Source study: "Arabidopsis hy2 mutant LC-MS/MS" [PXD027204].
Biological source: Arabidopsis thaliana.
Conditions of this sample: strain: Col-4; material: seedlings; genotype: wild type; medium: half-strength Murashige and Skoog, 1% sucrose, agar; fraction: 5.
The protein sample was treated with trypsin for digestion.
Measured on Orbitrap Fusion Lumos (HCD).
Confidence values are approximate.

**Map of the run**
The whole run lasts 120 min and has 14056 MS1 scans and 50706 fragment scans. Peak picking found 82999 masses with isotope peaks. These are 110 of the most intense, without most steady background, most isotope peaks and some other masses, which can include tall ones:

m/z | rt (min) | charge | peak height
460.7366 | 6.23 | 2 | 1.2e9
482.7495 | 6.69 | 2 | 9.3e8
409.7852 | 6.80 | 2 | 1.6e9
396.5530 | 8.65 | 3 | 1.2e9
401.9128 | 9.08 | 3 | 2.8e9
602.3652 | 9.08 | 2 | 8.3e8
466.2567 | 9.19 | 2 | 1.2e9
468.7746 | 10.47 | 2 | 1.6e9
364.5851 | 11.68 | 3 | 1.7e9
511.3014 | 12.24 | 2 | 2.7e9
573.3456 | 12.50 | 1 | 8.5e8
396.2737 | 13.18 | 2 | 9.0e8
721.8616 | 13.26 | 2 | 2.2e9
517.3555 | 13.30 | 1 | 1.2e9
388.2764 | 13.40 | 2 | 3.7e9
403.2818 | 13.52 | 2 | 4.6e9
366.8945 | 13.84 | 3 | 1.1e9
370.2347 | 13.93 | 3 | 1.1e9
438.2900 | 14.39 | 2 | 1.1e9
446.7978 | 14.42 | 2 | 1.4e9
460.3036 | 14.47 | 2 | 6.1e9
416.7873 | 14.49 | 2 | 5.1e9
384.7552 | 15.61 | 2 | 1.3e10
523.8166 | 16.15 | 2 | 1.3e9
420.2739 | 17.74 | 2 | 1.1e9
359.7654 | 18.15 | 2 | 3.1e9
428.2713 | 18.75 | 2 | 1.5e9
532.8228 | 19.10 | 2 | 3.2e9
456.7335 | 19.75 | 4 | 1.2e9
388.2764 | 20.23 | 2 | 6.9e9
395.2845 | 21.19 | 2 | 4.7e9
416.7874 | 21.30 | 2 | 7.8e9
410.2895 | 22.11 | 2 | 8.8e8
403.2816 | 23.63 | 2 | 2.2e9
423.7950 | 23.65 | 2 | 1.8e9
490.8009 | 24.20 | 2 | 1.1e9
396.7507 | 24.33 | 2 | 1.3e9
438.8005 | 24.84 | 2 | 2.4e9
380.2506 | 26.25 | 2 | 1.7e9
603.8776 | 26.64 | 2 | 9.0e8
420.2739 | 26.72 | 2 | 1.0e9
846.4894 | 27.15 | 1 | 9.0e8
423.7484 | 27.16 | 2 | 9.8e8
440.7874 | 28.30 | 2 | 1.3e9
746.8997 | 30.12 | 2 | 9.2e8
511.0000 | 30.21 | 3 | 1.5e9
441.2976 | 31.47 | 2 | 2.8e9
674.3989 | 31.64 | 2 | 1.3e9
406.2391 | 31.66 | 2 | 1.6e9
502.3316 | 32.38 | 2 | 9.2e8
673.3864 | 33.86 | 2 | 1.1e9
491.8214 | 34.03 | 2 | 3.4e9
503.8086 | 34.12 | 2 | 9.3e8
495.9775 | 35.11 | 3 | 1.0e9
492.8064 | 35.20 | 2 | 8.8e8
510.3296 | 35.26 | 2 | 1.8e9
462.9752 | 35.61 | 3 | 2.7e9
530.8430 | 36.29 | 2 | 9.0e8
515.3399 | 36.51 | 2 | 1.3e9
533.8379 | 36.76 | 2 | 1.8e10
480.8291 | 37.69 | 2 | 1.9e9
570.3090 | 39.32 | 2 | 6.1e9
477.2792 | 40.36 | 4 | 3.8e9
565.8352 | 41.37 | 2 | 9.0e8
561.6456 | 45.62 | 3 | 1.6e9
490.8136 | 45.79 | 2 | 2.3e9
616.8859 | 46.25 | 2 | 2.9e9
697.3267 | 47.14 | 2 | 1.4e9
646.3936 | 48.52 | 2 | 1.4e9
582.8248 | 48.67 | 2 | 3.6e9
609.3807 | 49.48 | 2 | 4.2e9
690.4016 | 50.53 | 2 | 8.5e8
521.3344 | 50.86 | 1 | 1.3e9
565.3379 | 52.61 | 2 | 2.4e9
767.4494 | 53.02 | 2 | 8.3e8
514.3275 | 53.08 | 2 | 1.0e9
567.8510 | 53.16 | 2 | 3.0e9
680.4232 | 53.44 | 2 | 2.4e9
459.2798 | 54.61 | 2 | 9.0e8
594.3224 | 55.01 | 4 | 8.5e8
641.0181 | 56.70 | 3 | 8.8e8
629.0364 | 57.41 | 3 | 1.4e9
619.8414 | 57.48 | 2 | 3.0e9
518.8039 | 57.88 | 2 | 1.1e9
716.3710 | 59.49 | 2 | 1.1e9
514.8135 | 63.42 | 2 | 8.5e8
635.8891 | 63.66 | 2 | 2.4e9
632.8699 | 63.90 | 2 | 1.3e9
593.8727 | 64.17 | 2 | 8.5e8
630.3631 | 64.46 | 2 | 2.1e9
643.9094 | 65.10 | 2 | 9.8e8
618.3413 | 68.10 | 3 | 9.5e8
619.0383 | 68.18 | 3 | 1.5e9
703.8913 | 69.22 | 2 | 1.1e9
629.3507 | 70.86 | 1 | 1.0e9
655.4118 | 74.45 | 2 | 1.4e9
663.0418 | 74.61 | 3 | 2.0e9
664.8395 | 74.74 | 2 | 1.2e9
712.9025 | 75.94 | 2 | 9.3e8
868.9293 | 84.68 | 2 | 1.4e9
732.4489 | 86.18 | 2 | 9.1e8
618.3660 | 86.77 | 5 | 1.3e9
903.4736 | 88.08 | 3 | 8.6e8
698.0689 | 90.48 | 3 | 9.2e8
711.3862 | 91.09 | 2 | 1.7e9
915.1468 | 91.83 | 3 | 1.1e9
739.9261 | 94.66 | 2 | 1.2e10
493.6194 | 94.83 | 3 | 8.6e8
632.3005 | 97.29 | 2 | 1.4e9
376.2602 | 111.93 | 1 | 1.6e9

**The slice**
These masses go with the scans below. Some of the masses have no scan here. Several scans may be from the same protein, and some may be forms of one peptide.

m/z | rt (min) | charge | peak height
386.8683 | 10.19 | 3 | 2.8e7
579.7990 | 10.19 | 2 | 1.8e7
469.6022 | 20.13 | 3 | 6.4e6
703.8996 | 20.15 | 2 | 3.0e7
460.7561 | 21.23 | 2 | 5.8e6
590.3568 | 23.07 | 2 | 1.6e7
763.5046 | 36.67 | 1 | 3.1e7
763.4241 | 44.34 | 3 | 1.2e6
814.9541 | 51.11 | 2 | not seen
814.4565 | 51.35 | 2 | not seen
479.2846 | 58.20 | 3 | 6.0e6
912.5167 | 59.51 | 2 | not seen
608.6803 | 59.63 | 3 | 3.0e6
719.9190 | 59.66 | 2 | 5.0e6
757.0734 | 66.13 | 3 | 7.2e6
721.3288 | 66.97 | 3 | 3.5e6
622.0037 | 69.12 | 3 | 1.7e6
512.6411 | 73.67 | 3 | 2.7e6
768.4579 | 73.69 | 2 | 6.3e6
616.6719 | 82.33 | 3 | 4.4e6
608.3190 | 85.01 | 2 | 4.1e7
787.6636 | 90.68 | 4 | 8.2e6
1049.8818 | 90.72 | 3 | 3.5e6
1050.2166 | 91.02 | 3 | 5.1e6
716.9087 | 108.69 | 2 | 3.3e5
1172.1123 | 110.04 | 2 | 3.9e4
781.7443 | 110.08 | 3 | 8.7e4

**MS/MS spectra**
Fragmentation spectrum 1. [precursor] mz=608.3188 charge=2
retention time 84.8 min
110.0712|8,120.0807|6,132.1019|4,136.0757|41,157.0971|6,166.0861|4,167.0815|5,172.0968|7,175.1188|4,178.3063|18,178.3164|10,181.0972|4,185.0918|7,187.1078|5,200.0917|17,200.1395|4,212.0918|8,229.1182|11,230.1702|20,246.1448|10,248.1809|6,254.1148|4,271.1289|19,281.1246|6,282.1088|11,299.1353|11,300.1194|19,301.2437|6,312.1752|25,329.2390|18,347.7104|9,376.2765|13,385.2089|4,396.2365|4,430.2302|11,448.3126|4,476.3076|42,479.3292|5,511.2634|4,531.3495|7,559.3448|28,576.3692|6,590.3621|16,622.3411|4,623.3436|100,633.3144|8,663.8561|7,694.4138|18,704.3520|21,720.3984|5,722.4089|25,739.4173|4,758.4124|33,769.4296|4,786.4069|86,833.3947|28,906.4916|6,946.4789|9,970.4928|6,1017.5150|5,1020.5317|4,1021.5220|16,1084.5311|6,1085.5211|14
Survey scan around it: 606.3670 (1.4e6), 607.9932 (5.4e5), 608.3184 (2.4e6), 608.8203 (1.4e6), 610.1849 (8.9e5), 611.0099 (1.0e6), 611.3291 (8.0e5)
Fragment matches: y1 +I = 132.10, y2 +N = 246.14, y4 +PS = 430.23, b1 +(tmt)-V = 329.24, b2 +F = 476.31, b3 +M(ox) = 623.34, b4 +Y = 786.41, b6 +PS = 970.49, b7 +N = 1084.53, y2-NH3 = 229.12, b3-CH4SO = 559.34, b4-CH4SO = 722.41, b6-CH4SO = 906.49, b7-CH4SO = 1020.53, a1 = 301.24, a2 = 448.31, a4 = 758.41, int. PSN-H2O = 281.12, int. PSN = 299.14, immonium F = 120.08, immonium Y = 136.08, tag ion = 230.17
Suggested sequence: (tmt)-VFM(ox)YPSNI (0.99)

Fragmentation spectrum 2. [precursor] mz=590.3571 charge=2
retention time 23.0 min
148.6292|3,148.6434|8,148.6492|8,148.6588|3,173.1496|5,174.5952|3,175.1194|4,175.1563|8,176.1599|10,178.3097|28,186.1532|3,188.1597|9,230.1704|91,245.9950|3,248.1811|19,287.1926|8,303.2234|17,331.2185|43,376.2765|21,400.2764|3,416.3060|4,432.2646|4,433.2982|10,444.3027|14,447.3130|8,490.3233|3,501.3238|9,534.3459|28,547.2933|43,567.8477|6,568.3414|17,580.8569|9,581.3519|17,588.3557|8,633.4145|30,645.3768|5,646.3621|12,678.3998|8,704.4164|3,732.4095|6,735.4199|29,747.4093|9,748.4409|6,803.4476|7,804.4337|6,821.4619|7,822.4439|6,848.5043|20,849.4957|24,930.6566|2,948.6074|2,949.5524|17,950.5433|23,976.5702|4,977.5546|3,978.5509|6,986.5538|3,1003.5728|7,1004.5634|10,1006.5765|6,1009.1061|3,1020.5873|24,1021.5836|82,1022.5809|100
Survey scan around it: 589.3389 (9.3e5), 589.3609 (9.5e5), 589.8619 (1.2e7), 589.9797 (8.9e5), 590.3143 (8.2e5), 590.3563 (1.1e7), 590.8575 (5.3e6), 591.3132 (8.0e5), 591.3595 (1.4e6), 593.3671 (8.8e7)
Fragment matches: y1 +K(tmt) = 376.28, y2 +G = 433.30, y3 +T = 534.35, y4 +V = 633.41, y5 +D = 748.44, y6 +T = 849.50, b1 +(tmt)-T = 331.22, b2 +T = 432.26, b3 +D = 547.29, b4 +V = 646.36, b5 +T = 747.41, b6 +G = 804.43, a1 = 303.22, p-H2O++ = 581.35, tag ion = 230.17
Suggested sequence: (tmt)-TTDVTGK(tmt) (0.90)
Likely interfering peptide: (tmt)-TLGSGSAK(tmt) [z=2] - b2 = 444.30, y2 = 447.31, b3 = 501.32, b4 = 588.36, b5 = 645.38, y5 = 678.40, b6 = 732.41, y6 = 735.42, b7 = 803.45, y7 = 848.50

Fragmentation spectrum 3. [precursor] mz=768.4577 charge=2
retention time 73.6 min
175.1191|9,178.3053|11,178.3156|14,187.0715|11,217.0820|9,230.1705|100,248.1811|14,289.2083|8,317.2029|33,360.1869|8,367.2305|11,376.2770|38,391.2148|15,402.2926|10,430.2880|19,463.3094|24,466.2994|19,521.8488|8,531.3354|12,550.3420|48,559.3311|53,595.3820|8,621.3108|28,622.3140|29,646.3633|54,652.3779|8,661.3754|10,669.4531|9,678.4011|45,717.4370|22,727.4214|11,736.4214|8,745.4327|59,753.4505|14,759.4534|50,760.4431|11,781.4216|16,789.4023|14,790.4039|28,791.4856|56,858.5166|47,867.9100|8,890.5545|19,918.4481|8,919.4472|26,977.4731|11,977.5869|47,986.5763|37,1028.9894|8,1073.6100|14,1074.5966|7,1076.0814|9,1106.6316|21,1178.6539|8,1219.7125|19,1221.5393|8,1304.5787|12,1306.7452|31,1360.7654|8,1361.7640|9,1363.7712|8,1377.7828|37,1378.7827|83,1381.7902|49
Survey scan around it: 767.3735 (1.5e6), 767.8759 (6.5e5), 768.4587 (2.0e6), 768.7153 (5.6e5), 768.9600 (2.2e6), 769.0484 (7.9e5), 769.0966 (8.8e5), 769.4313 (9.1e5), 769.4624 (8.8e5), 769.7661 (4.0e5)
Fragment matches: y1 +K(tmt) = 376.28, y2 +S = 463.31, y3 +S = 550.34, y4 +Q = 678.40, y5 +L = 791.49, y6 +V = 890.55, y7 +S = 977.59, y8 +E = 1106.63, y9 +L = 1219.71, b1 +(tmt)-S = 317.20, b2 +L = 430.29, b3 +E = 559.33, b4 +S = 646.36, b5 +V = 745.43, b6 +L = 858.52, b7 +Q = 986.58, b8 +S = 1073.61, y4-NH3 = 661.38, b5-H2O = 727.42, a1 = 289.21, a2 = 402.29, a3 = 531.34, a5 = 717.44, p-H2O++ = 759.45, int. ES = 217.08, tag ion = 230.17
Suggested sequence: (tmt)-SLESVLQSSK(tmt) (0.99)

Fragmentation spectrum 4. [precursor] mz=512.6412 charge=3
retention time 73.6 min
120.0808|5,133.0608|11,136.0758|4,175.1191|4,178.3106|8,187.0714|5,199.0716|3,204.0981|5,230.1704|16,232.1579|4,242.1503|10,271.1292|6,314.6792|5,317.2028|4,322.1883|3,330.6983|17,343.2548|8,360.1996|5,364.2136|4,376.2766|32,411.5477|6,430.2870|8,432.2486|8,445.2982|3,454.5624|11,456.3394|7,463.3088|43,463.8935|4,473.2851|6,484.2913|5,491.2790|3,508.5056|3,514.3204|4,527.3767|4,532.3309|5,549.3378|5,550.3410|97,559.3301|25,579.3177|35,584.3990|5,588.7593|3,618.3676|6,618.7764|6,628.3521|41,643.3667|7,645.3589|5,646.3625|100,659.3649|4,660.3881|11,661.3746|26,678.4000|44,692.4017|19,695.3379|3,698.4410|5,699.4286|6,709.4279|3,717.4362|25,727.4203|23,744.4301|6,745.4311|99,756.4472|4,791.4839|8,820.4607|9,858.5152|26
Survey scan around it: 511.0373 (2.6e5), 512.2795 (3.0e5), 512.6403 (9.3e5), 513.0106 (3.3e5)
The same neutral mass as scan 3, in a different charge state and at about the same time. Recurring here: scan 3's b4, b5, b6, y1, y2, y3, y4 and y5.
Fragment matches: y1 +K(tmt) = 376.28, y2 +S = 463.31, y2++ = 232.16, y3 +S = 550.34, y4 +Q = 678.40, y5 +L = 791.48, b1 +(tmt)-S = 317.20, b2 +L = 430.29, b3 +E = 559.33, b4 +S = 646.36, b5 +V = 745.43, b6 +L = 858.52, y2-H2O = 445.30, y3-H2O = 532.33, y4-H2O = 660.39, y4-NH3 = 661.37, y4-H2O++ = 330.70, b4-H2O = 628.35, b5-H2O = 727.42, a4 = 618.37, a5 = 717.44, int. LQ = 242.15, tag ion = 230.17
Suggested sequence: (tmt)-SLESVLQSSK(tmt) (0.99)

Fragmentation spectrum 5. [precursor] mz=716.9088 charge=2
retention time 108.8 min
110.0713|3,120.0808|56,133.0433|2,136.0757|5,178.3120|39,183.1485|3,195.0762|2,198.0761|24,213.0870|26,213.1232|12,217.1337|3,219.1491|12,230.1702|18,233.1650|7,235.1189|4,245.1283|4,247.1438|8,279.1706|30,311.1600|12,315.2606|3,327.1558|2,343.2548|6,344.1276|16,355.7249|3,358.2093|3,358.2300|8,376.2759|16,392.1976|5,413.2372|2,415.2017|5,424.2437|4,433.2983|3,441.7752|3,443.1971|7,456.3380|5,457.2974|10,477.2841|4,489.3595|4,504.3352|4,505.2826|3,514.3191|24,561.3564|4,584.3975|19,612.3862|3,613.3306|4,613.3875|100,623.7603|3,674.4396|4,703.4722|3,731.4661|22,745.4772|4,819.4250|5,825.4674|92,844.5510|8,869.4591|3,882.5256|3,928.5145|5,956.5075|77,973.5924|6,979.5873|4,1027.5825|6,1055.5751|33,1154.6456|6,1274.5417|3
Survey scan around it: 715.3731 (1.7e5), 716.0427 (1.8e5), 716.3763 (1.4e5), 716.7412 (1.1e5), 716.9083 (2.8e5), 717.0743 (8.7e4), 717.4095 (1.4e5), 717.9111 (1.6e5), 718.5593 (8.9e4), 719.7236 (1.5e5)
Fragment matches: y2 +FL = 279.17, b1 +(tmt)-Q = 358.23, b2 +V = 457.30, b3 +G = 514.32, b4 +V = 613.39, b6 +PD = 825.47, b7 +M = 956.51, b8 +V = 1055.58, b9 +V = 1154.65, a7 = 928.51, a8 = 1027.58, int. PD = 213.09, int. VF-CO = 219.15, int. VF = 247.14, int. PDM = 344.13, int. VPDM = 443.20, immonium F = 120.08, tag ion = 230.17
Suggested sequence: (tmt)-QVGVPDMVVFL (0.99)

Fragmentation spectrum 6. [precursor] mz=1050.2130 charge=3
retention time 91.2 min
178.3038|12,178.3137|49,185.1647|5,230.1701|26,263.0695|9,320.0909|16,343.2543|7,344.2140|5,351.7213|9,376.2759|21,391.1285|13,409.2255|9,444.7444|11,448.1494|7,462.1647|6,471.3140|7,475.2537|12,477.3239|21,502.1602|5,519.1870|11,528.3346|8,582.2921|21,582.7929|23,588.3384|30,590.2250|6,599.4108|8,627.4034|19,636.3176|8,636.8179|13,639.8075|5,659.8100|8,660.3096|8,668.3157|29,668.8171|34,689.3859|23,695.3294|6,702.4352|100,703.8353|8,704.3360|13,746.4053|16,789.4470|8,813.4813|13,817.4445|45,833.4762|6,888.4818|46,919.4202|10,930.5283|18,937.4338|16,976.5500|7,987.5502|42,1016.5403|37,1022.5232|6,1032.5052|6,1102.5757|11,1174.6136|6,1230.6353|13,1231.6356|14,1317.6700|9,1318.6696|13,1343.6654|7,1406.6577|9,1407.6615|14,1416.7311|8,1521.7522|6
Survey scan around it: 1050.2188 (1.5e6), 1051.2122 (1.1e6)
Fragment matches: y1 +K(tmt) = 376.28, y2 +T = 477.32, y4 +PQ = 702.44, y4++ = 351.72, y5 +M = 833.48, y6 +P = 930.53, y7 +G = 987.55, y8 +D = 1102.58, y10 +GA = 1230.64, y11 +S = 1317.67, y12 +V = 1416.73, b1 +(tmt)-N = 344.21, b2 +M = 475.25, b3 +I = 588.34, b4 +T = 689.39, b5 +G = 746.41, b6 +A = 817.44, b7 +A = 888.48, b8 +Q = 1016.54, b12 = 1406.66, a6 = 789.45, int. M(ox)D = 263.07, int. M(ox)DG = 320.09, int. QM(ox)D = 391.13, int. QM(ox)DG = 448.15, int. AQM(ox)D = 462.16, tag ion = 230.17, y10 M+1 = 1231.64, y11 M+1 = 1318.67, b12 M+1 = 1407.66
Suggested sequence: (tmt)-NMITGAAQM(ox)DGAILVVSGADGPMPQTK(tmt) as its M+1 isotope (0.90)

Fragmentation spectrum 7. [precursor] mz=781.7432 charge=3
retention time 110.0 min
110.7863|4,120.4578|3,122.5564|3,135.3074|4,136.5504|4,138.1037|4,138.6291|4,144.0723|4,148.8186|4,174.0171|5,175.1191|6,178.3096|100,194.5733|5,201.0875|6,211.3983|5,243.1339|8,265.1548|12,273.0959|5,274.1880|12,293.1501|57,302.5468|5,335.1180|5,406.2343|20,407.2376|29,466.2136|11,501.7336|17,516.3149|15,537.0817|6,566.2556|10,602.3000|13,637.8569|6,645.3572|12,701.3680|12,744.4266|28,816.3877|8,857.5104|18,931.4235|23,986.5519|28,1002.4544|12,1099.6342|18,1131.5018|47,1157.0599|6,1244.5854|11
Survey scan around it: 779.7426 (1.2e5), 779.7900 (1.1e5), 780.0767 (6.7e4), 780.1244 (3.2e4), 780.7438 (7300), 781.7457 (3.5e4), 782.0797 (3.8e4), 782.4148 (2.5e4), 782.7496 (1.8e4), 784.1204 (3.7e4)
Fragment matches: y1 +R = 175.12, y2 +V = 274.19, y4 +LE = 516.31, y5 +E = 645.36, y6 +V = 744.43, y7 +L = 857.51, y8 +E = 986.55, y9 +L = 1099.63, b3 +(tmt)-EDQ = 602.30, b4 +V = 701.37, b5 +D = 816.39, b6 +D = 931.42, b7 +A = 1002.45, b8 +E = 1131.50, b9 +L = 1244.59, int. AE = 201.09, int. EL = 243.13
Suggested sequence: (tmt)-EDQVDDAELLELVELEVR (0.99)

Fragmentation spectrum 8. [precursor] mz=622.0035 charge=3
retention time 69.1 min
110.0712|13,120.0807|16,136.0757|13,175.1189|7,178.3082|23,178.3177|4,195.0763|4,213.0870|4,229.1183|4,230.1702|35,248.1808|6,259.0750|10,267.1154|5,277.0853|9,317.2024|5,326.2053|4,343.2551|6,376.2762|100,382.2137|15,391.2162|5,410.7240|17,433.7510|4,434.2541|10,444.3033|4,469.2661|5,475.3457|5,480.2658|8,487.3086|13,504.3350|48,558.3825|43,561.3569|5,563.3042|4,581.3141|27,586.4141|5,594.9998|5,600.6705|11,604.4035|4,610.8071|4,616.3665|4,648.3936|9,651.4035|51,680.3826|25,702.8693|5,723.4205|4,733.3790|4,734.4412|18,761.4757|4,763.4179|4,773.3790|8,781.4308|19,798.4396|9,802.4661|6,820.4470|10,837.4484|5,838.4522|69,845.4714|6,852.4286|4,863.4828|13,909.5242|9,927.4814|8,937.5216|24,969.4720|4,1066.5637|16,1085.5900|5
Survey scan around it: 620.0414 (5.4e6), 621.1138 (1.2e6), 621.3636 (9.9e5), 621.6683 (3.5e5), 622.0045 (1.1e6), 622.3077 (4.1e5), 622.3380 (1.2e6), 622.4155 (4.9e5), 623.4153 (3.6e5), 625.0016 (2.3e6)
Fragment matches: y1 +K(tmt) = 376.28, y2 +Q = 504.34, y3 +F = 651.40, y3++ = 326.21, y4 +M(ox) = 798.44, y5 +E = 927.48, b1 +(tmt)-S = 317.20, b2 +Y = 480.27, b3 +T = 581.31, b4 +V = 680.38, b5 +T = 781.43, b6 +G = 838.45, b7 +V = 937.52, b8 +E = 1066.56, y2-NH3 = 487.31, y4-CH4SO = 734.44, y5-CH4SO = 863.48, b3-H2O = 563.30, b5-H2O = 763.42, b6-H2O = 820.45, a7 = 909.52, p-CH4SO+++ = 600.67, int. VE = 229.12, int. EM(ox)-H2O = 259.08, int. EM(ox) = 277.09, immonium F = 120.08, immonium Y = 136.08, tag ion = 230.17
Suggested sequence: (tmt)-SYTVTGVEM(ox)FQK(tmt) (0.99)

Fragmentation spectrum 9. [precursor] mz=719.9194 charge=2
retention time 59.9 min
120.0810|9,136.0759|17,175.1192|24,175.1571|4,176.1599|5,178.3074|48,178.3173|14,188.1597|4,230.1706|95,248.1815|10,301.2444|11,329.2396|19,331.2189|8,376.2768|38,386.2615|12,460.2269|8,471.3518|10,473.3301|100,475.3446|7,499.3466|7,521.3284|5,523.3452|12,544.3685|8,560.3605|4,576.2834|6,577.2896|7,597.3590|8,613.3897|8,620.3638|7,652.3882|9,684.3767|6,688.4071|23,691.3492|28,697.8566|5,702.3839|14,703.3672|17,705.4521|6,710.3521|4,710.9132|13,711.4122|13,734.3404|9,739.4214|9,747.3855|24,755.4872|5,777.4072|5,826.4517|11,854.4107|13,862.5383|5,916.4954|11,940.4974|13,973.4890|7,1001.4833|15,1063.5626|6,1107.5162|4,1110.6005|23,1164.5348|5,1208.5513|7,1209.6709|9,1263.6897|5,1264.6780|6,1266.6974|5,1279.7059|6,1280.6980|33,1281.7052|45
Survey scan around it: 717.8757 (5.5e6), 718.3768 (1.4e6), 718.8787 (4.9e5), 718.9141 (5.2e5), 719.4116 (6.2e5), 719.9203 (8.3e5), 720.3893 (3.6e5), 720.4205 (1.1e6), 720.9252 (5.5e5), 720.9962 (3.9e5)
Fragment matches: y1 +K(tmt) = 376.28, y2 +F = 523.35, y3 +E = 652.39, y4 +S = 739.42, y5 +S = 826.45, y6 +N = 940.50, y8 +GI = 1110.60, b1 +(tmt)-V = 329.24, b2 +G = 386.26, b3 +I = 499.35, b4 +N = 613.39, b7 +SSE = 916.50, b8 +F = 1063.56, a1 = 301.24, a3 = 471.35, p-H2O++ = 710.91, p-NH3++ = 711.41, immonium F = 120.08, tag ion = 230.17
Suggested sequence: (tmt)-VGINSSEFK(tmt) (0.99)

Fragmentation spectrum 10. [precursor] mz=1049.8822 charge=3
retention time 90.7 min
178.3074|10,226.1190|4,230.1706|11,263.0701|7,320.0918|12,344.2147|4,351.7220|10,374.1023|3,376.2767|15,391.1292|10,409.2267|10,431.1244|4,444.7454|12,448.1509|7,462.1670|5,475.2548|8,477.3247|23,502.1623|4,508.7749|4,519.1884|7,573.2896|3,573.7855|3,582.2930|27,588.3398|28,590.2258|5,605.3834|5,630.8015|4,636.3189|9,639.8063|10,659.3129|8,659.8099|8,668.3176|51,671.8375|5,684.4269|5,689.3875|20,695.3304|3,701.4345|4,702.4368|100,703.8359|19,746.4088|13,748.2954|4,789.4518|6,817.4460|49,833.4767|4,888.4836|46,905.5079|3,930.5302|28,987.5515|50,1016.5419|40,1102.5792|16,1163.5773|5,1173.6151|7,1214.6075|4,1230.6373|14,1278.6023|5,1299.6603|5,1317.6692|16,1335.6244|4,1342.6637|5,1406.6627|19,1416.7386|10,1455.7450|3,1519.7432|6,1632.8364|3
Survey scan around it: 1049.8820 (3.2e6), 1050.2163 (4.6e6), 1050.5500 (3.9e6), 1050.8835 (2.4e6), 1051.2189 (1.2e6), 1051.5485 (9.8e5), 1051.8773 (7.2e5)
Fragment matches: y1 +K(tmt) = 376.28, y2 +T = 477.32, y3 +Q = 605.38, y4 +P = 702.44, y4++ = 351.72, y5 +M = 833.48, y6 +P = 930.53, y7 +G = 987.55, y8 +D = 1102.58, y9 +A = 1173.62, y10 +G = 1230.64, y11 +S = 1317.67, y12 +V = 1416.74, b1 +(tmt)-N = 344.21, b2 +M = 475.25, b3 +I = 588.34, b4 +T = 689.39, b5 +G = 746.41, b6 +A = 817.45, b7 +A = 888.48, b8 +Q = 1016.54, b9 +M(ox) = 1163.58, b10 +D = 1278.60, b11 +G = 1335.62, b12 +A = 1406.66, b13 +I = 1519.74, b14 +L = 1632.84, y4-H2O = 684.43, y11-H2O = 1299.66, b10-CH4SO = 1214.61, b12-CH4SO = 1342.66, b13-CH4SO = 1455.75, a6 = 789.45, int. PQ = 226.12, int. M(ox)D = 263.07, int. M(ox)DG = 320.09, int. QM(ox)D = 391.13, int. QM(ox)DG = 448.15, int. AQM(ox)D = 462.17, tag ion = 230.17
Suggested sequence: (tmt)-NMITGAAQM(ox)DGAILVVSGADGPMPQTK(tmt) (0.99)

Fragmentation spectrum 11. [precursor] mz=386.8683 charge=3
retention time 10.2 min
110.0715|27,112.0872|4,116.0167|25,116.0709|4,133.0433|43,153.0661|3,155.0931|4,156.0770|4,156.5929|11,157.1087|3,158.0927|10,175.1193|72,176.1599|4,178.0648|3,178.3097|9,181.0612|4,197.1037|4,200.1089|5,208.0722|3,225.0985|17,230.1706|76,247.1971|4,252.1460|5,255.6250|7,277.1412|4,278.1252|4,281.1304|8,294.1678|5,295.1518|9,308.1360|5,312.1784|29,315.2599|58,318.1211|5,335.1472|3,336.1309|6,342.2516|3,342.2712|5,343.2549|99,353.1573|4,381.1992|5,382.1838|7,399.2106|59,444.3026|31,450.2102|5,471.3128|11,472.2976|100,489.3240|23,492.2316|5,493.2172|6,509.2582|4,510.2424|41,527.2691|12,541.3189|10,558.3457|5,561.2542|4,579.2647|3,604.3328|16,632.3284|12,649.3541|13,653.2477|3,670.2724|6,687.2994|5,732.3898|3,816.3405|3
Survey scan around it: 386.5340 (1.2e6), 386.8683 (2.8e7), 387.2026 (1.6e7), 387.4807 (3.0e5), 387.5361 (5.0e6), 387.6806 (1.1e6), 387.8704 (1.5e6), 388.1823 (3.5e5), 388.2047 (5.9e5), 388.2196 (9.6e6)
Fragment matches: y1 +R = 175.12, y2 +H = 312.18, y2++ = 156.59, y3 +S = 399.21, y3++ = 200.11, y4 +Q = 527.27, y5 +C(cam) = 687.30, y6 +E = 816.34, b1 +(tmt)-I = 343.25, b2 +E = 472.30, b3 +C(cam) = 632.33, y1-H2O = 157.11, y1-NH3 = 158.09, y2-H2O = 294.17, y2-NH3 = 295.15, y3-H2O = 381.20, y3-NH3 = 382.18, y4-H2O = 509.26, y4-NH3 = 510.24, y4-NH3++ = 255.63, y5-NH3 = 670.27, y5-H2O++ = 335.15, a1 = 315.26, a2 = 444.30, a3 = 604.33, int. SH-CO = 197.10, int. SH = 225.10, int. QSH = 353.16, immonium H = 110.07, immonium R-NH3 = 112.09, immonium C(cam) = 133.04, tag ion = 230.17
Suggested sequence: (tmt)-IEC(cam)QSHR (0.99)

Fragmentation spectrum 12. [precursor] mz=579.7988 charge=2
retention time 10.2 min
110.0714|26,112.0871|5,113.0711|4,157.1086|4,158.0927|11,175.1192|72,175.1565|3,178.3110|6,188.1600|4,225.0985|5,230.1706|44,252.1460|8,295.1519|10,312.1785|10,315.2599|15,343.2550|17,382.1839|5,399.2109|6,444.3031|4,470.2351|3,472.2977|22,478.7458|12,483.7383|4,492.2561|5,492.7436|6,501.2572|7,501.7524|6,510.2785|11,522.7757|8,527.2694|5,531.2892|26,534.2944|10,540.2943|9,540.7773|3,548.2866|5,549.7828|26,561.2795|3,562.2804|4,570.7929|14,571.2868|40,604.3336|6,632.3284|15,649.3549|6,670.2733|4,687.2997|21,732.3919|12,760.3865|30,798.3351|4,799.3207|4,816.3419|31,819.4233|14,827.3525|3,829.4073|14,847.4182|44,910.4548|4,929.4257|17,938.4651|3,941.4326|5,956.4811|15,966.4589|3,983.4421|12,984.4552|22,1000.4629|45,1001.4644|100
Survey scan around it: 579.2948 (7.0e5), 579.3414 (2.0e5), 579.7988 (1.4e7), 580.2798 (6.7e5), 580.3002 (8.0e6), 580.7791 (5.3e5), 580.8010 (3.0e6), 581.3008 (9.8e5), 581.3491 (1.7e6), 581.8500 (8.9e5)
The same neutral mass as scan 11, in a different charge state and at about the same time. Recurring here: that scan's b2, b3, y1, y2, y3, y4, y5 and y6.
Fragment matches: y1 +R = 175.12, y2 +H = 312.18, y3 +S = 399.21, y4 +Q = 527.27, y5 +C(cam) = 687.30, y6 +E = 816.34, b1 +(tmt)-I = 343.26, b2 +E = 472.30, b3 +C(cam) = 632.33, b4 +Q = 760.39, b5 +S = 847.42, b6++ +H = 492.74, y1-H2O = 157.11, y1-NH3 = 158.09, y2-NH3 = 295.15, y3-NH3 = 382.18, y5-NH3 = 670.27, y6-H2O = 798.34, y6-NH3 = 799.32, b5-H2O = 829.41, b6-H2O = 966.46, b6-H2O++ = 483.74, a1 = 315.26, a2 = 444.30, a3 = 604.33, a4 = 732.39, a5 = 819.42, p-H2O++ = 570.79, p-NH3++ = 571.29, int. SH = 225.10, immonium H = 110.07, immonium R-NH3 = 112.09, tag ion = 230.17
Suggested sequence: (tmt)-IEC(cam)QSHR (0.99)

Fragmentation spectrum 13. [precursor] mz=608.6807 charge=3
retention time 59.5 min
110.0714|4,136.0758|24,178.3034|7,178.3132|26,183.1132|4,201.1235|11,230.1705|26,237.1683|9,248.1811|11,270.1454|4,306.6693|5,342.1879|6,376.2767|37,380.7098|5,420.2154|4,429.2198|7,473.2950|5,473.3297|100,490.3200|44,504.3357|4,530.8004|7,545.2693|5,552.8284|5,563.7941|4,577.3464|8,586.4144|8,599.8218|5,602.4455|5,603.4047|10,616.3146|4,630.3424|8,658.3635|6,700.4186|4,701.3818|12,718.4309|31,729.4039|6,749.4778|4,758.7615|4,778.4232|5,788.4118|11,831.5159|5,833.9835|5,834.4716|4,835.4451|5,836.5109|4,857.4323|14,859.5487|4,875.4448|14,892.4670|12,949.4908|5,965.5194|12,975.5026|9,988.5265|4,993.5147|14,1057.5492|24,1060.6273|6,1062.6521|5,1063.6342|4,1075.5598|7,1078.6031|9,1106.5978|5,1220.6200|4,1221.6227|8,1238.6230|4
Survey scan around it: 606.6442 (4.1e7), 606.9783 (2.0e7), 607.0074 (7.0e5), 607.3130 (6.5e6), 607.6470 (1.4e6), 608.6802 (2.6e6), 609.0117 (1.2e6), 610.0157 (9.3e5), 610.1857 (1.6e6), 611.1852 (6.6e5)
Fragment matches: y1 +K(tmt) = 376.28, y2 +P = 473.33, y2++ = 237.17, y3 +L = 586.41, y4 +Y = 749.48, y5 +S = 836.51, b4 = 630.34, b5 +A = 701.38, b6 +S = 788.41, b7 +S = 875.44, b8 +L = 988.53, b9 +S = 1075.56, b10 +Y = 1238.62, b7-H2O = 857.43, b9-H2O = 1057.55, b10-H2O = 1220.62, int. SL-H2O = 183.11, int. SL = 201.12, immonium Y = 136.08, tag ion = 230.17
Suggested sequence: (tmt)-QQGSASSLSYLPK(tmt) (0.99)

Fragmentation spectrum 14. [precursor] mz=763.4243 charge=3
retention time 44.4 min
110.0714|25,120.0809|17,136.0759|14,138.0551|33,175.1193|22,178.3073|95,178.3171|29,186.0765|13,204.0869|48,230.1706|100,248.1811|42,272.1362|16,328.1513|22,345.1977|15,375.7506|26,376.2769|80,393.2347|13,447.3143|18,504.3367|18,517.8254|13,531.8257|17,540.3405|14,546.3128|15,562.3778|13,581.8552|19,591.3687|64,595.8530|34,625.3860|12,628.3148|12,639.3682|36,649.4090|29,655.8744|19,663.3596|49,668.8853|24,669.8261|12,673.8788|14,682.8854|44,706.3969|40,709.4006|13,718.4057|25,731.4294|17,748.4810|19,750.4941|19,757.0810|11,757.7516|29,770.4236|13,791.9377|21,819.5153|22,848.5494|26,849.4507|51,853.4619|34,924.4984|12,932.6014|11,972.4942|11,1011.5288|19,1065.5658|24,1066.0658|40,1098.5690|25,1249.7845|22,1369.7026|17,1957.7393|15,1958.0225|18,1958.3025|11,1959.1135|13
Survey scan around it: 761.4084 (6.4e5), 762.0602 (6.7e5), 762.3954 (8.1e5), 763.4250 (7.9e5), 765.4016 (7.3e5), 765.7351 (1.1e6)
Fragment matches: y1 +K(tmt) = 376.28, y3 +SV = 562.38, y4 +S = 649.41, y5 +V = 748.48, y6 +A = 819.52, y7 +I = 932.60, y9++ +ET = 581.86, y12++ +TPG = 709.40, b4 = 546.31, b8 = 972.49, b11++ +PGE = 628.31, b12-H2O++ = 669.83, p-NH3+++ = 757.75, immonium H = 110.07, tag ion = 230.17
Suggested sequence: (tmt)-SASAHSTTPGETIAVSSVK(tmt) (0.99)

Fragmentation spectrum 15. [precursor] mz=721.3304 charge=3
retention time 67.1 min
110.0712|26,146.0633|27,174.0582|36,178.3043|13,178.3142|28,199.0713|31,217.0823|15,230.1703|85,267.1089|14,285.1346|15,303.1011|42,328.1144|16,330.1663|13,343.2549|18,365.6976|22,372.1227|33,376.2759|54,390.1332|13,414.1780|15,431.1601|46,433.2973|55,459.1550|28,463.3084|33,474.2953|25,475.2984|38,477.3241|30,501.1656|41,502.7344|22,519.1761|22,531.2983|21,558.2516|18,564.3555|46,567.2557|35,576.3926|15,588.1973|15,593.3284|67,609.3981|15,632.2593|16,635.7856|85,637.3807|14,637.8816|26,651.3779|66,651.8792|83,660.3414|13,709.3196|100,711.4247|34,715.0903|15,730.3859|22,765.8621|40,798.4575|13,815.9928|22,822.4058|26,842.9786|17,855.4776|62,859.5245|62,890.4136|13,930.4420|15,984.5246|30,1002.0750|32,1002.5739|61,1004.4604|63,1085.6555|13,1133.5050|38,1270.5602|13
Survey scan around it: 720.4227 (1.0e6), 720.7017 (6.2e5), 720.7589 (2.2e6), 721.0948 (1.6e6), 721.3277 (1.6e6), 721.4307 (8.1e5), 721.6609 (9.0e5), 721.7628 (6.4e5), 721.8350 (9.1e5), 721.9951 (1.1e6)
Fragment matches: y1 +K(tmt) = 376.28, y2 +G = 433.30, y3 +C(cam) = 593.33, y4 +H = 730.39, y4++ = 365.70, y5 +C(cam) = 890.41, y7 +GG = 1004.46, y7++ = 502.73, y8 +E = 1133.51, y8++ = 567.26, y9 +H = 1270.56, y9++ = 635.79, y10++ +F = 709.32, y11++ +I = 765.86, y12++ +L = 822.41, y14++ +SE = 930.44, b1 +(ac)-M = 174.06, b2 +E = 303.10, b3 +S = 390.13, b4 +E = 519.18, b5 +L = 632.26, y8-H2O++ = 558.25, b3-H2O = 372.12, b4-H2O = 501.17, a1 = 146.06, int. ES-H2O = 199.07, int. ES = 217.08, int. HE = 267.11, int. FH = 285.13, int. SEL = 330.17, int. FHE = 414.18, immonium H = 110.07, tag ion = 230.17
Suggested sequence: (ac)-MESELIFHEGGC(cam)HC(cam)GK(tmt) (0.99)
Likely interfering peptide: (tmt)-SVDEVNAK(tmt)PWVTK(tmt) [z=3] - y2 = 477.32, b3 = 531.30, y3 = 576.39, b4 = 660.34, y5 = 859.52

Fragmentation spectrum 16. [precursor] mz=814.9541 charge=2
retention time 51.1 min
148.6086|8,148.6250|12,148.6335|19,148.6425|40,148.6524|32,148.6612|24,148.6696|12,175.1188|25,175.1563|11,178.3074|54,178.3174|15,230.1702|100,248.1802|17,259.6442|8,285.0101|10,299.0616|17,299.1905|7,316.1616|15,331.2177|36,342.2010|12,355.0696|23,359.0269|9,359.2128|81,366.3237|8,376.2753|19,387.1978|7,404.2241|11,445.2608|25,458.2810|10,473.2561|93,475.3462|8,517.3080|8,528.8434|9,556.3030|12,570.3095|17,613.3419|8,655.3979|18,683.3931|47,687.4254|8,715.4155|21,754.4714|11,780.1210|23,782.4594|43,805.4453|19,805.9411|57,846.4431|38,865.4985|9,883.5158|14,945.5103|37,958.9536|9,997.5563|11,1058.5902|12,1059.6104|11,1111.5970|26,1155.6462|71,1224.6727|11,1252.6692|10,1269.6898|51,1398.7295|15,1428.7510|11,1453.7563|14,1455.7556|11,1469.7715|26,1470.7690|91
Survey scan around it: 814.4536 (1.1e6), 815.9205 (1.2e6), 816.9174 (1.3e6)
Fragment matches: y1 +R = 175.12, y4 +AGT = 404.22, y5 +L = 517.31, y8 +TNN = 846.44, y9 +V = 945.51, y10 +L = 1058.59, y11 +P = 1155.65, y12 +N = 1269.69, b1 +(tmt)-E = 359.21, b2 +N = 473.26, b3 +P = 570.31, b4 +L = 683.39, b5 +V = 782.46, b6 +T = 883.52, b7 +N = 997.56, b8 +N = 1111.60, b9 +L = 1224.67, y3-NH3 = 316.16, y4-NH3 = 387.20, y6-H2O = 613.34, y12-NH3 = 1252.67, b6-H2O = 865.50, a1 = 331.22, a2 = 445.26, a4 = 655.40, p-H2O++ = 805.45, p-NH3++ = 805.94, tag ion = 230.17
Suggested sequence: (tmt)-ENPLVTNNLAGTR as its M+1 isotope (0.99)

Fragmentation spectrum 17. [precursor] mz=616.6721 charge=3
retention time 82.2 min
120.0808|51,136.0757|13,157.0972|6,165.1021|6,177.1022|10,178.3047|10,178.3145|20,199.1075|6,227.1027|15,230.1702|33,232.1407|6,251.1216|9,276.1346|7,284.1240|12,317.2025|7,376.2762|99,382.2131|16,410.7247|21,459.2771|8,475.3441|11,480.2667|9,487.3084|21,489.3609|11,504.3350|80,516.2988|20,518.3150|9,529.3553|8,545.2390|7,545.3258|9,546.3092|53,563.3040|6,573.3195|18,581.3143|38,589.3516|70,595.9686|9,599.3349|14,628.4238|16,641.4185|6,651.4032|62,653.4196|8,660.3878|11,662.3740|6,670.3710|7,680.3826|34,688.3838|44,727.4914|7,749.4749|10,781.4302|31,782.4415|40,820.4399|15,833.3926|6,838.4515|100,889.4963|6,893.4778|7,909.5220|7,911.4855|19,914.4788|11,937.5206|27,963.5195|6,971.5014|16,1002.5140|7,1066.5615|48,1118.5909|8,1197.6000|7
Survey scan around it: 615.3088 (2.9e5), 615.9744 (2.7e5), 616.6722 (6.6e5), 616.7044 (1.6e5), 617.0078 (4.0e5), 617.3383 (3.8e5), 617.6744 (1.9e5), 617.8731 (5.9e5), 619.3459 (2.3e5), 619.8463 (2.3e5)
Relative to scan 8, this peptide measures about 15.99 Da lighter. The peaks in common include scan 8's b4, b5, b6, b7, b8, y1, y2 and y3. Shifted by that mass: that scan's y4 to 782.44, y5 to 911.49.
Fragment matches: y1 +K(tmt) = 376.28, y2 +Q = 504.34, y3 +F = 651.40, y4 +M = 782.44, y5 +E = 911.49, b1 +(tmt)-S = 317.20, b2 +Y = 480.27, b3 +T = 581.31, b4 +V = 680.38, b5 +T = 781.43, b6 +G = 838.45, b7 +V = 937.52, b8 +E = 1066.56, b9 +M = 1197.60, y2-NH3 = 487.31, y5-H2O = 893.48, b3-H2O = 563.30, b4-H2O = 662.37, b6-H2O = 820.44, a7 = 909.52, int. GV = 157.10, int. FQ = 276.13, immonium F = 120.08, immonium Y = 136.08, tag ion = 230.17
Suggested sequence: (tmt)-SYTVTGVEMFQK(tmt) (0.99)

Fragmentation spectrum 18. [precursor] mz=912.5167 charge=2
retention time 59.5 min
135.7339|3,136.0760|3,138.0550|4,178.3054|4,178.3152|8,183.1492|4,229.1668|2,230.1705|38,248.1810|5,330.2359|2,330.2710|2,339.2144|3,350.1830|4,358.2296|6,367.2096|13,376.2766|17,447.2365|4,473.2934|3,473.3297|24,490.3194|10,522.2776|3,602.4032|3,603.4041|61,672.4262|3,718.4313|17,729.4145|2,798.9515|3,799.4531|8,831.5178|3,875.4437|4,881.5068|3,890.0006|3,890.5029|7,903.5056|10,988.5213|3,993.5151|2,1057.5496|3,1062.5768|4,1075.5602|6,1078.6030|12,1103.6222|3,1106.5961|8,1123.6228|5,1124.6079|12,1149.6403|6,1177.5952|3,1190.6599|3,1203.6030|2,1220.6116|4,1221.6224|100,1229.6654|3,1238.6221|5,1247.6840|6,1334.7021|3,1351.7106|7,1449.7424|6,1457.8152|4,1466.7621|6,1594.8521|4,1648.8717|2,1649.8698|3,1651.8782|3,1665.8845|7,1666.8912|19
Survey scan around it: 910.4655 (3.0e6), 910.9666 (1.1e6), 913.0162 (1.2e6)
Same neutral mass as scan 13, at another charge and at about the same time. Shared peaks include scan 13's b7, b8, b9, b10, y1 and y2.
Fragment matches: y1 +K(tmt) = 376.28, y2 +P = 473.33, b1 +(tmt)-Q = 358.23, b7 = 875.44, b8 +L = 988.52, b9 +S = 1075.56, b10 +Y = 1238.62, b11 +L = 1351.71, b9-H2O = 1057.55, b10-H2O = 1220.61, a1 = 330.24, p-H2O++ = 903.51, immonium Y = 136.08, tag ion = 230.17
Suggested sequence: (tmt)-QQGSASSLSYLPK(tmt) (0.99)

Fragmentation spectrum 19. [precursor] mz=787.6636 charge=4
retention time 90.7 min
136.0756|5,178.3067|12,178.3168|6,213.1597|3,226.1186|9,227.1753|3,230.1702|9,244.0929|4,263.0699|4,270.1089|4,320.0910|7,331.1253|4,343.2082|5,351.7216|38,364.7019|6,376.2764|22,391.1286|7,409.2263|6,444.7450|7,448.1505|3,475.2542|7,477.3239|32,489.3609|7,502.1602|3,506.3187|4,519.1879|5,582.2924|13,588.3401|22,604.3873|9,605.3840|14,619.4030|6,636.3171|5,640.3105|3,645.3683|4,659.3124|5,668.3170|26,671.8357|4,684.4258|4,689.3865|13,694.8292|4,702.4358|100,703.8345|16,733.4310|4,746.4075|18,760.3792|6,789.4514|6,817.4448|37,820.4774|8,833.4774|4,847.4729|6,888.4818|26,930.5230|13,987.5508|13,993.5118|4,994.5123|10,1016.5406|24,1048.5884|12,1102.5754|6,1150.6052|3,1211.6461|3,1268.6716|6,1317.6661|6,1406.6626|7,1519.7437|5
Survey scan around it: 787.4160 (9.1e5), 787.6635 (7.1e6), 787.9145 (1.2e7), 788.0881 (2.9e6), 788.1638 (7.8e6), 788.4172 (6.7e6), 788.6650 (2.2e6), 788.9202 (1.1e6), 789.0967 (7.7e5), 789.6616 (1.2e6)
The same neutral mass as scan 10, in a different charge state and at about the same time. Recurring here: scan 10's y3, y4, y4++, y5, y6, y7, y8 and y11.
Fragment matches: y1 +K(tmt) = 376.28, y2 +T = 477.32, y3 +Q = 605.38, y4 +P = 702.44, y4++ = 351.72, y5 +M = 833.48, y6 +P = 930.52, y7 +G = 987.55, y8 +D = 1102.58, y11 +SGA = 1317.67, b2 +(tmt)-NM = 475.25, b3 +I = 588.34, b4 +T = 689.39, b5 +G = 746.41, b6 +A = 817.44, b7 +A = 888.48, b8 +Q = 1016.54, b12 = 1406.66, b13 +I = 1519.74, y4-H2O = 684.43, y4-NH3++ = 343.21, a6 = 789.45, int. LV = 213.16, int. PQ = 226.12, int. IL = 227.18, int. DGA = 244.09, int. M(ox)D = 263.07, int. DGP = 270.11, int. M(ox)DG = 320.09, int. SGAD = 331.13, int. QM(ox)D = 391.13, int. QM(ox)DG = 448.15, tag ion = 230.17
Suggested sequence: (tmt)-NMITGAAQM(ox)DGAILVVSGADGPMPQTK(tmt) (0.99)

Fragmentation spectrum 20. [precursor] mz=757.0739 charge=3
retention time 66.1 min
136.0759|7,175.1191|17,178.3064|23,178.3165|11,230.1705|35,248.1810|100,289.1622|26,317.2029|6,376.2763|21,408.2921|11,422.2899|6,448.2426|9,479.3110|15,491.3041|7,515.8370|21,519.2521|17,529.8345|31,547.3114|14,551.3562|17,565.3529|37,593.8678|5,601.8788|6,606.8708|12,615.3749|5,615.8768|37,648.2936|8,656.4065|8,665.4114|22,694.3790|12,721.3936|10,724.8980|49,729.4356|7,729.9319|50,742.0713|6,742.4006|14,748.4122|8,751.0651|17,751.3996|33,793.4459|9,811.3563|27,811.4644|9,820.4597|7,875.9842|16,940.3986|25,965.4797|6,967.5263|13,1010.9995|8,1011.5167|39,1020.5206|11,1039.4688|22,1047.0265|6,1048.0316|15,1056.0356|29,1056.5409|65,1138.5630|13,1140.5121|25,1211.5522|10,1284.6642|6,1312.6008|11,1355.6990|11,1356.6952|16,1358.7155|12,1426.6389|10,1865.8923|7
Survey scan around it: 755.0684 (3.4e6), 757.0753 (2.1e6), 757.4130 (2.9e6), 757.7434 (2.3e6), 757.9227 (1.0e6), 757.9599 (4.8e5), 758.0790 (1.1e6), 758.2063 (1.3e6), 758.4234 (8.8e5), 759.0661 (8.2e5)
Fragment matches: y1 +R = 175.12, y2 +N = 289.16, y4 +TE = 519.25, y5 +E = 648.29, y6 +Y = 811.36, y7 +E = 940.40, y8 +V = 1039.47, y9 +T = 1140.51, y10 +A = 1211.55, y11 +T = 1312.60, y12 +N = 1426.64, immonium Y = 136.08, tag ion = 230.17
Suggested sequence: (tmt)-ARGITINTATVEYETENR as its M+2 isotope (0.90)

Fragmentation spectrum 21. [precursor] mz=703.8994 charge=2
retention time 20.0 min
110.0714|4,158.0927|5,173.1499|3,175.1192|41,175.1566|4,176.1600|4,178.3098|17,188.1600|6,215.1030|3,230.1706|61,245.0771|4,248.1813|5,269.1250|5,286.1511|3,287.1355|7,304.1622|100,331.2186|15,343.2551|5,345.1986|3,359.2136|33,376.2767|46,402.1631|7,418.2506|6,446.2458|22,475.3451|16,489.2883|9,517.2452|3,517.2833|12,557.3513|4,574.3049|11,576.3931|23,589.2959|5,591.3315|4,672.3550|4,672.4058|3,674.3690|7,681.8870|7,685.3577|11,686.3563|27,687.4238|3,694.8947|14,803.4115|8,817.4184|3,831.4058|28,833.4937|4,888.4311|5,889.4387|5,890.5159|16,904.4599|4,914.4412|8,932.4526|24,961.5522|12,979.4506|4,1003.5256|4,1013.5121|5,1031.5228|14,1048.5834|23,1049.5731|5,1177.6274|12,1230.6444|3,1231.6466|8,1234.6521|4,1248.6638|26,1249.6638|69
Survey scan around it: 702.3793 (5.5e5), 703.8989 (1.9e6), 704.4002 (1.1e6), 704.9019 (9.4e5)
Fragment matches: y1 +K(tmt) = 376.28, y2 +V = 475.35, y3 +T = 576.39, y5 +QE = 833.49, y6 +G = 890.52, y7 +A = 961.55, y8 +S = 1048.58, b1 +(tmt)-E = 359.21, b2 +S = 446.25, b3 +A = 517.28, b4 +G = 574.30, b6 +QE = 831.41, b7 +T = 932.45, b8 +V = 1031.52, y4-H2O = 687.42, b7-H2O = 914.44, b8-H2O = 1013.51, a1 = 331.22, a2 = 418.25, a3 = 489.29, a6 = 803.41, a7 = 904.46, a8 = 1003.53, p-H2O++ = 694.89, tag ion = 230.17
Suggested sequence: (tmt)-ESAGQETVK(tmt) (0.99)

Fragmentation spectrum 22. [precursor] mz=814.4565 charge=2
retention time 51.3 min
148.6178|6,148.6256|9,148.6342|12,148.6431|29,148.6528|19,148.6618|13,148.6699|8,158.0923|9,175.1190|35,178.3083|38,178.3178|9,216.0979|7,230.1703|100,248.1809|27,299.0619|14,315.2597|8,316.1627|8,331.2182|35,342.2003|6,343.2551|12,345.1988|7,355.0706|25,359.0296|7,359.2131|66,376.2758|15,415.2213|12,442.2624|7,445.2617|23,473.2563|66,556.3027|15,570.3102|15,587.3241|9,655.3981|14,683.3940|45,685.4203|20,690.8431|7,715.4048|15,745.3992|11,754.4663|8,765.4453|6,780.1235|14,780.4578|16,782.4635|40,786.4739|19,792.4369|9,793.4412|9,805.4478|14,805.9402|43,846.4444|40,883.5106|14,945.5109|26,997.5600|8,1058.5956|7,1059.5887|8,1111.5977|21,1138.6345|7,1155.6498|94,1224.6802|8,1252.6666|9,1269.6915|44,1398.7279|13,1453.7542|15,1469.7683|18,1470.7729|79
Fragment matches: y1 +R = 175.12, y7 = 745.40, y8 +T = 846.44, y9 +V = 945.51, y10 +L = 1058.60, y11 +P = 1155.65, y12 +N = 1269.69, b1 +(tmt)-E = 359.21, b2 +N = 473.26, b3 +P = 570.31, b4 +L = 683.39, b5 +V = 782.46, b6 +T = 883.51, b7 +N = 997.56, b8 +N = 1111.60, b9 +L = 1224.68, y1-NH3 = 158.09, y3-NH3 = 316.16, y12-NH3 = 1252.67, a1 = 331.22, a2 = 445.26, a4 = 655.40, a5 = 754.47, p-H2O++ = 805.45, p-NH3++ = 805.94, int. TN = 216.10, tag ion = 230.17
Suggested sequence: (tmt)-ENPLVTNNLAGTR (0.99)

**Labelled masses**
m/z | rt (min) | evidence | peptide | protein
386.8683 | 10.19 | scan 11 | (tmt)-IEC(cam)QSHR | PAD1 (or a close relative)
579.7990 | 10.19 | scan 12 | (tmt)-IEC(cam)QSHR | PAD1 (or a close relative)
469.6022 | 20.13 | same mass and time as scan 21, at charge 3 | (tmt)-ESAGQETVK(tmt) | PAD1
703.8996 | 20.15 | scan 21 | (tmt)-ESAGQETVK(tmt) | PAD1
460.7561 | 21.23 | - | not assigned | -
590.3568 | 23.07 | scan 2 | (tmt)-TTDVTGK(tmt) | TUFA
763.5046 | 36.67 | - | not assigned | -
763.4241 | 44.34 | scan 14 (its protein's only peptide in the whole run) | (tmt)-SASAHSTTPGETIAVSSVK(tmt) | Survival protein SurE-like phosphatase/nucleotidase domain-containing protein (A0A178WAH4) (rests on one peptide)
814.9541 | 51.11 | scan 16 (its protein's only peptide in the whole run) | (tmt)-ENPLVTNNLAGTR as its M+1 isotope | MES6 (rests on one peptide)
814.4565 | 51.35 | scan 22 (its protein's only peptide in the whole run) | (tmt)-ENPLVTNNLAGTR | MES6 (rests on one peptide)
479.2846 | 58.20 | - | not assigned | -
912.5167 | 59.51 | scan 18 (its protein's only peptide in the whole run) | (tmt)-QQGSASSLSYLPK(tmt) | ISTL4 (rests on one peptide)
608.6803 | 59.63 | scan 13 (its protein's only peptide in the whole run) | (tmt)-QQGSASSLSYLPK(tmt) | ISTL4 (rests on one peptide)
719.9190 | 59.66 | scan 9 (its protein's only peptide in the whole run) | (tmt)-VGINSSEFK(tmt) | SWI3B (rests on one peptide)
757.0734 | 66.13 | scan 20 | (tmt)-ARGITINTATVEYETENR as its M+2 isotope | TUFA
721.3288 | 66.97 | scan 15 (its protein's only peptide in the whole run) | (ac)-MESELIFHEGGC(cam)HC(cam)GK(tmt) | CENP-V/GFA domain-containing protein (A0A178UCD0) (rests on one peptide)
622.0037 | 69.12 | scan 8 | (tmt)-SYTVTGVEM(ox)FQK(tmt) | TUFA
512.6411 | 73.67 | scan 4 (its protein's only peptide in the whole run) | (tmt)-SLESVLQSSK(tmt) | CLASP (rests on one peptide)
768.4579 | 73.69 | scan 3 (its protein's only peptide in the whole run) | (tmt)-SLESVLQSSK(tmt) | CLASP (rests on one peptide)
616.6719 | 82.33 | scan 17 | (tmt)-SYTVTGVEMFQK(tmt) | TUFA
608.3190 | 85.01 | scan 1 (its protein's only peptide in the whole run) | (tmt)-VFM(ox)YPSNI | RPL35AA (or a close relative) (rests on one peptide)
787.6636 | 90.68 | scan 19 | (tmt)-NMITGAAQM(ox)DGAILVVSGADGPMPQTK(tmt) | TUFA
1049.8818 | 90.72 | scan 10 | (tmt)-NMITGAAQM(ox)DGAILVVSGADGPMPQTK(tmt) | TUFA
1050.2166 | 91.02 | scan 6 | (tmt)-NMITGAAQM(ox)DGAILVVSGADGPMPQTK(tmt) as its M+1 isotope | TUFA
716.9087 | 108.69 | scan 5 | (tmt)-QVGVPDMVVFL | TUFA
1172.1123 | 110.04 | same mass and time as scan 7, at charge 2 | (tmt)-EDQVDDAELLELVELEVR | TUFA
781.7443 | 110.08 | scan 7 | (tmt)-EDQVDDAELLELVELEVR | TUFA

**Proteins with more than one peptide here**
- Scans 2, 5, 6, 7, 8, 10, 17, 19 and 20: 6 peptides of Elongation factor Tu, chloroplastic (TUFA, P17745). These scans cover residues 125-142, 158-184, 192-202, 205-222, 330-341 and 412-418 of its 476 residues.
- Scans 11, 12 and 21: 2 peptides of Proteasome subunit alpha type-7-A (PAD1, P30186). These scans cover residues 90-96 and 180-188 of its 250 residues. 1 of the peptides could also come from a close relative.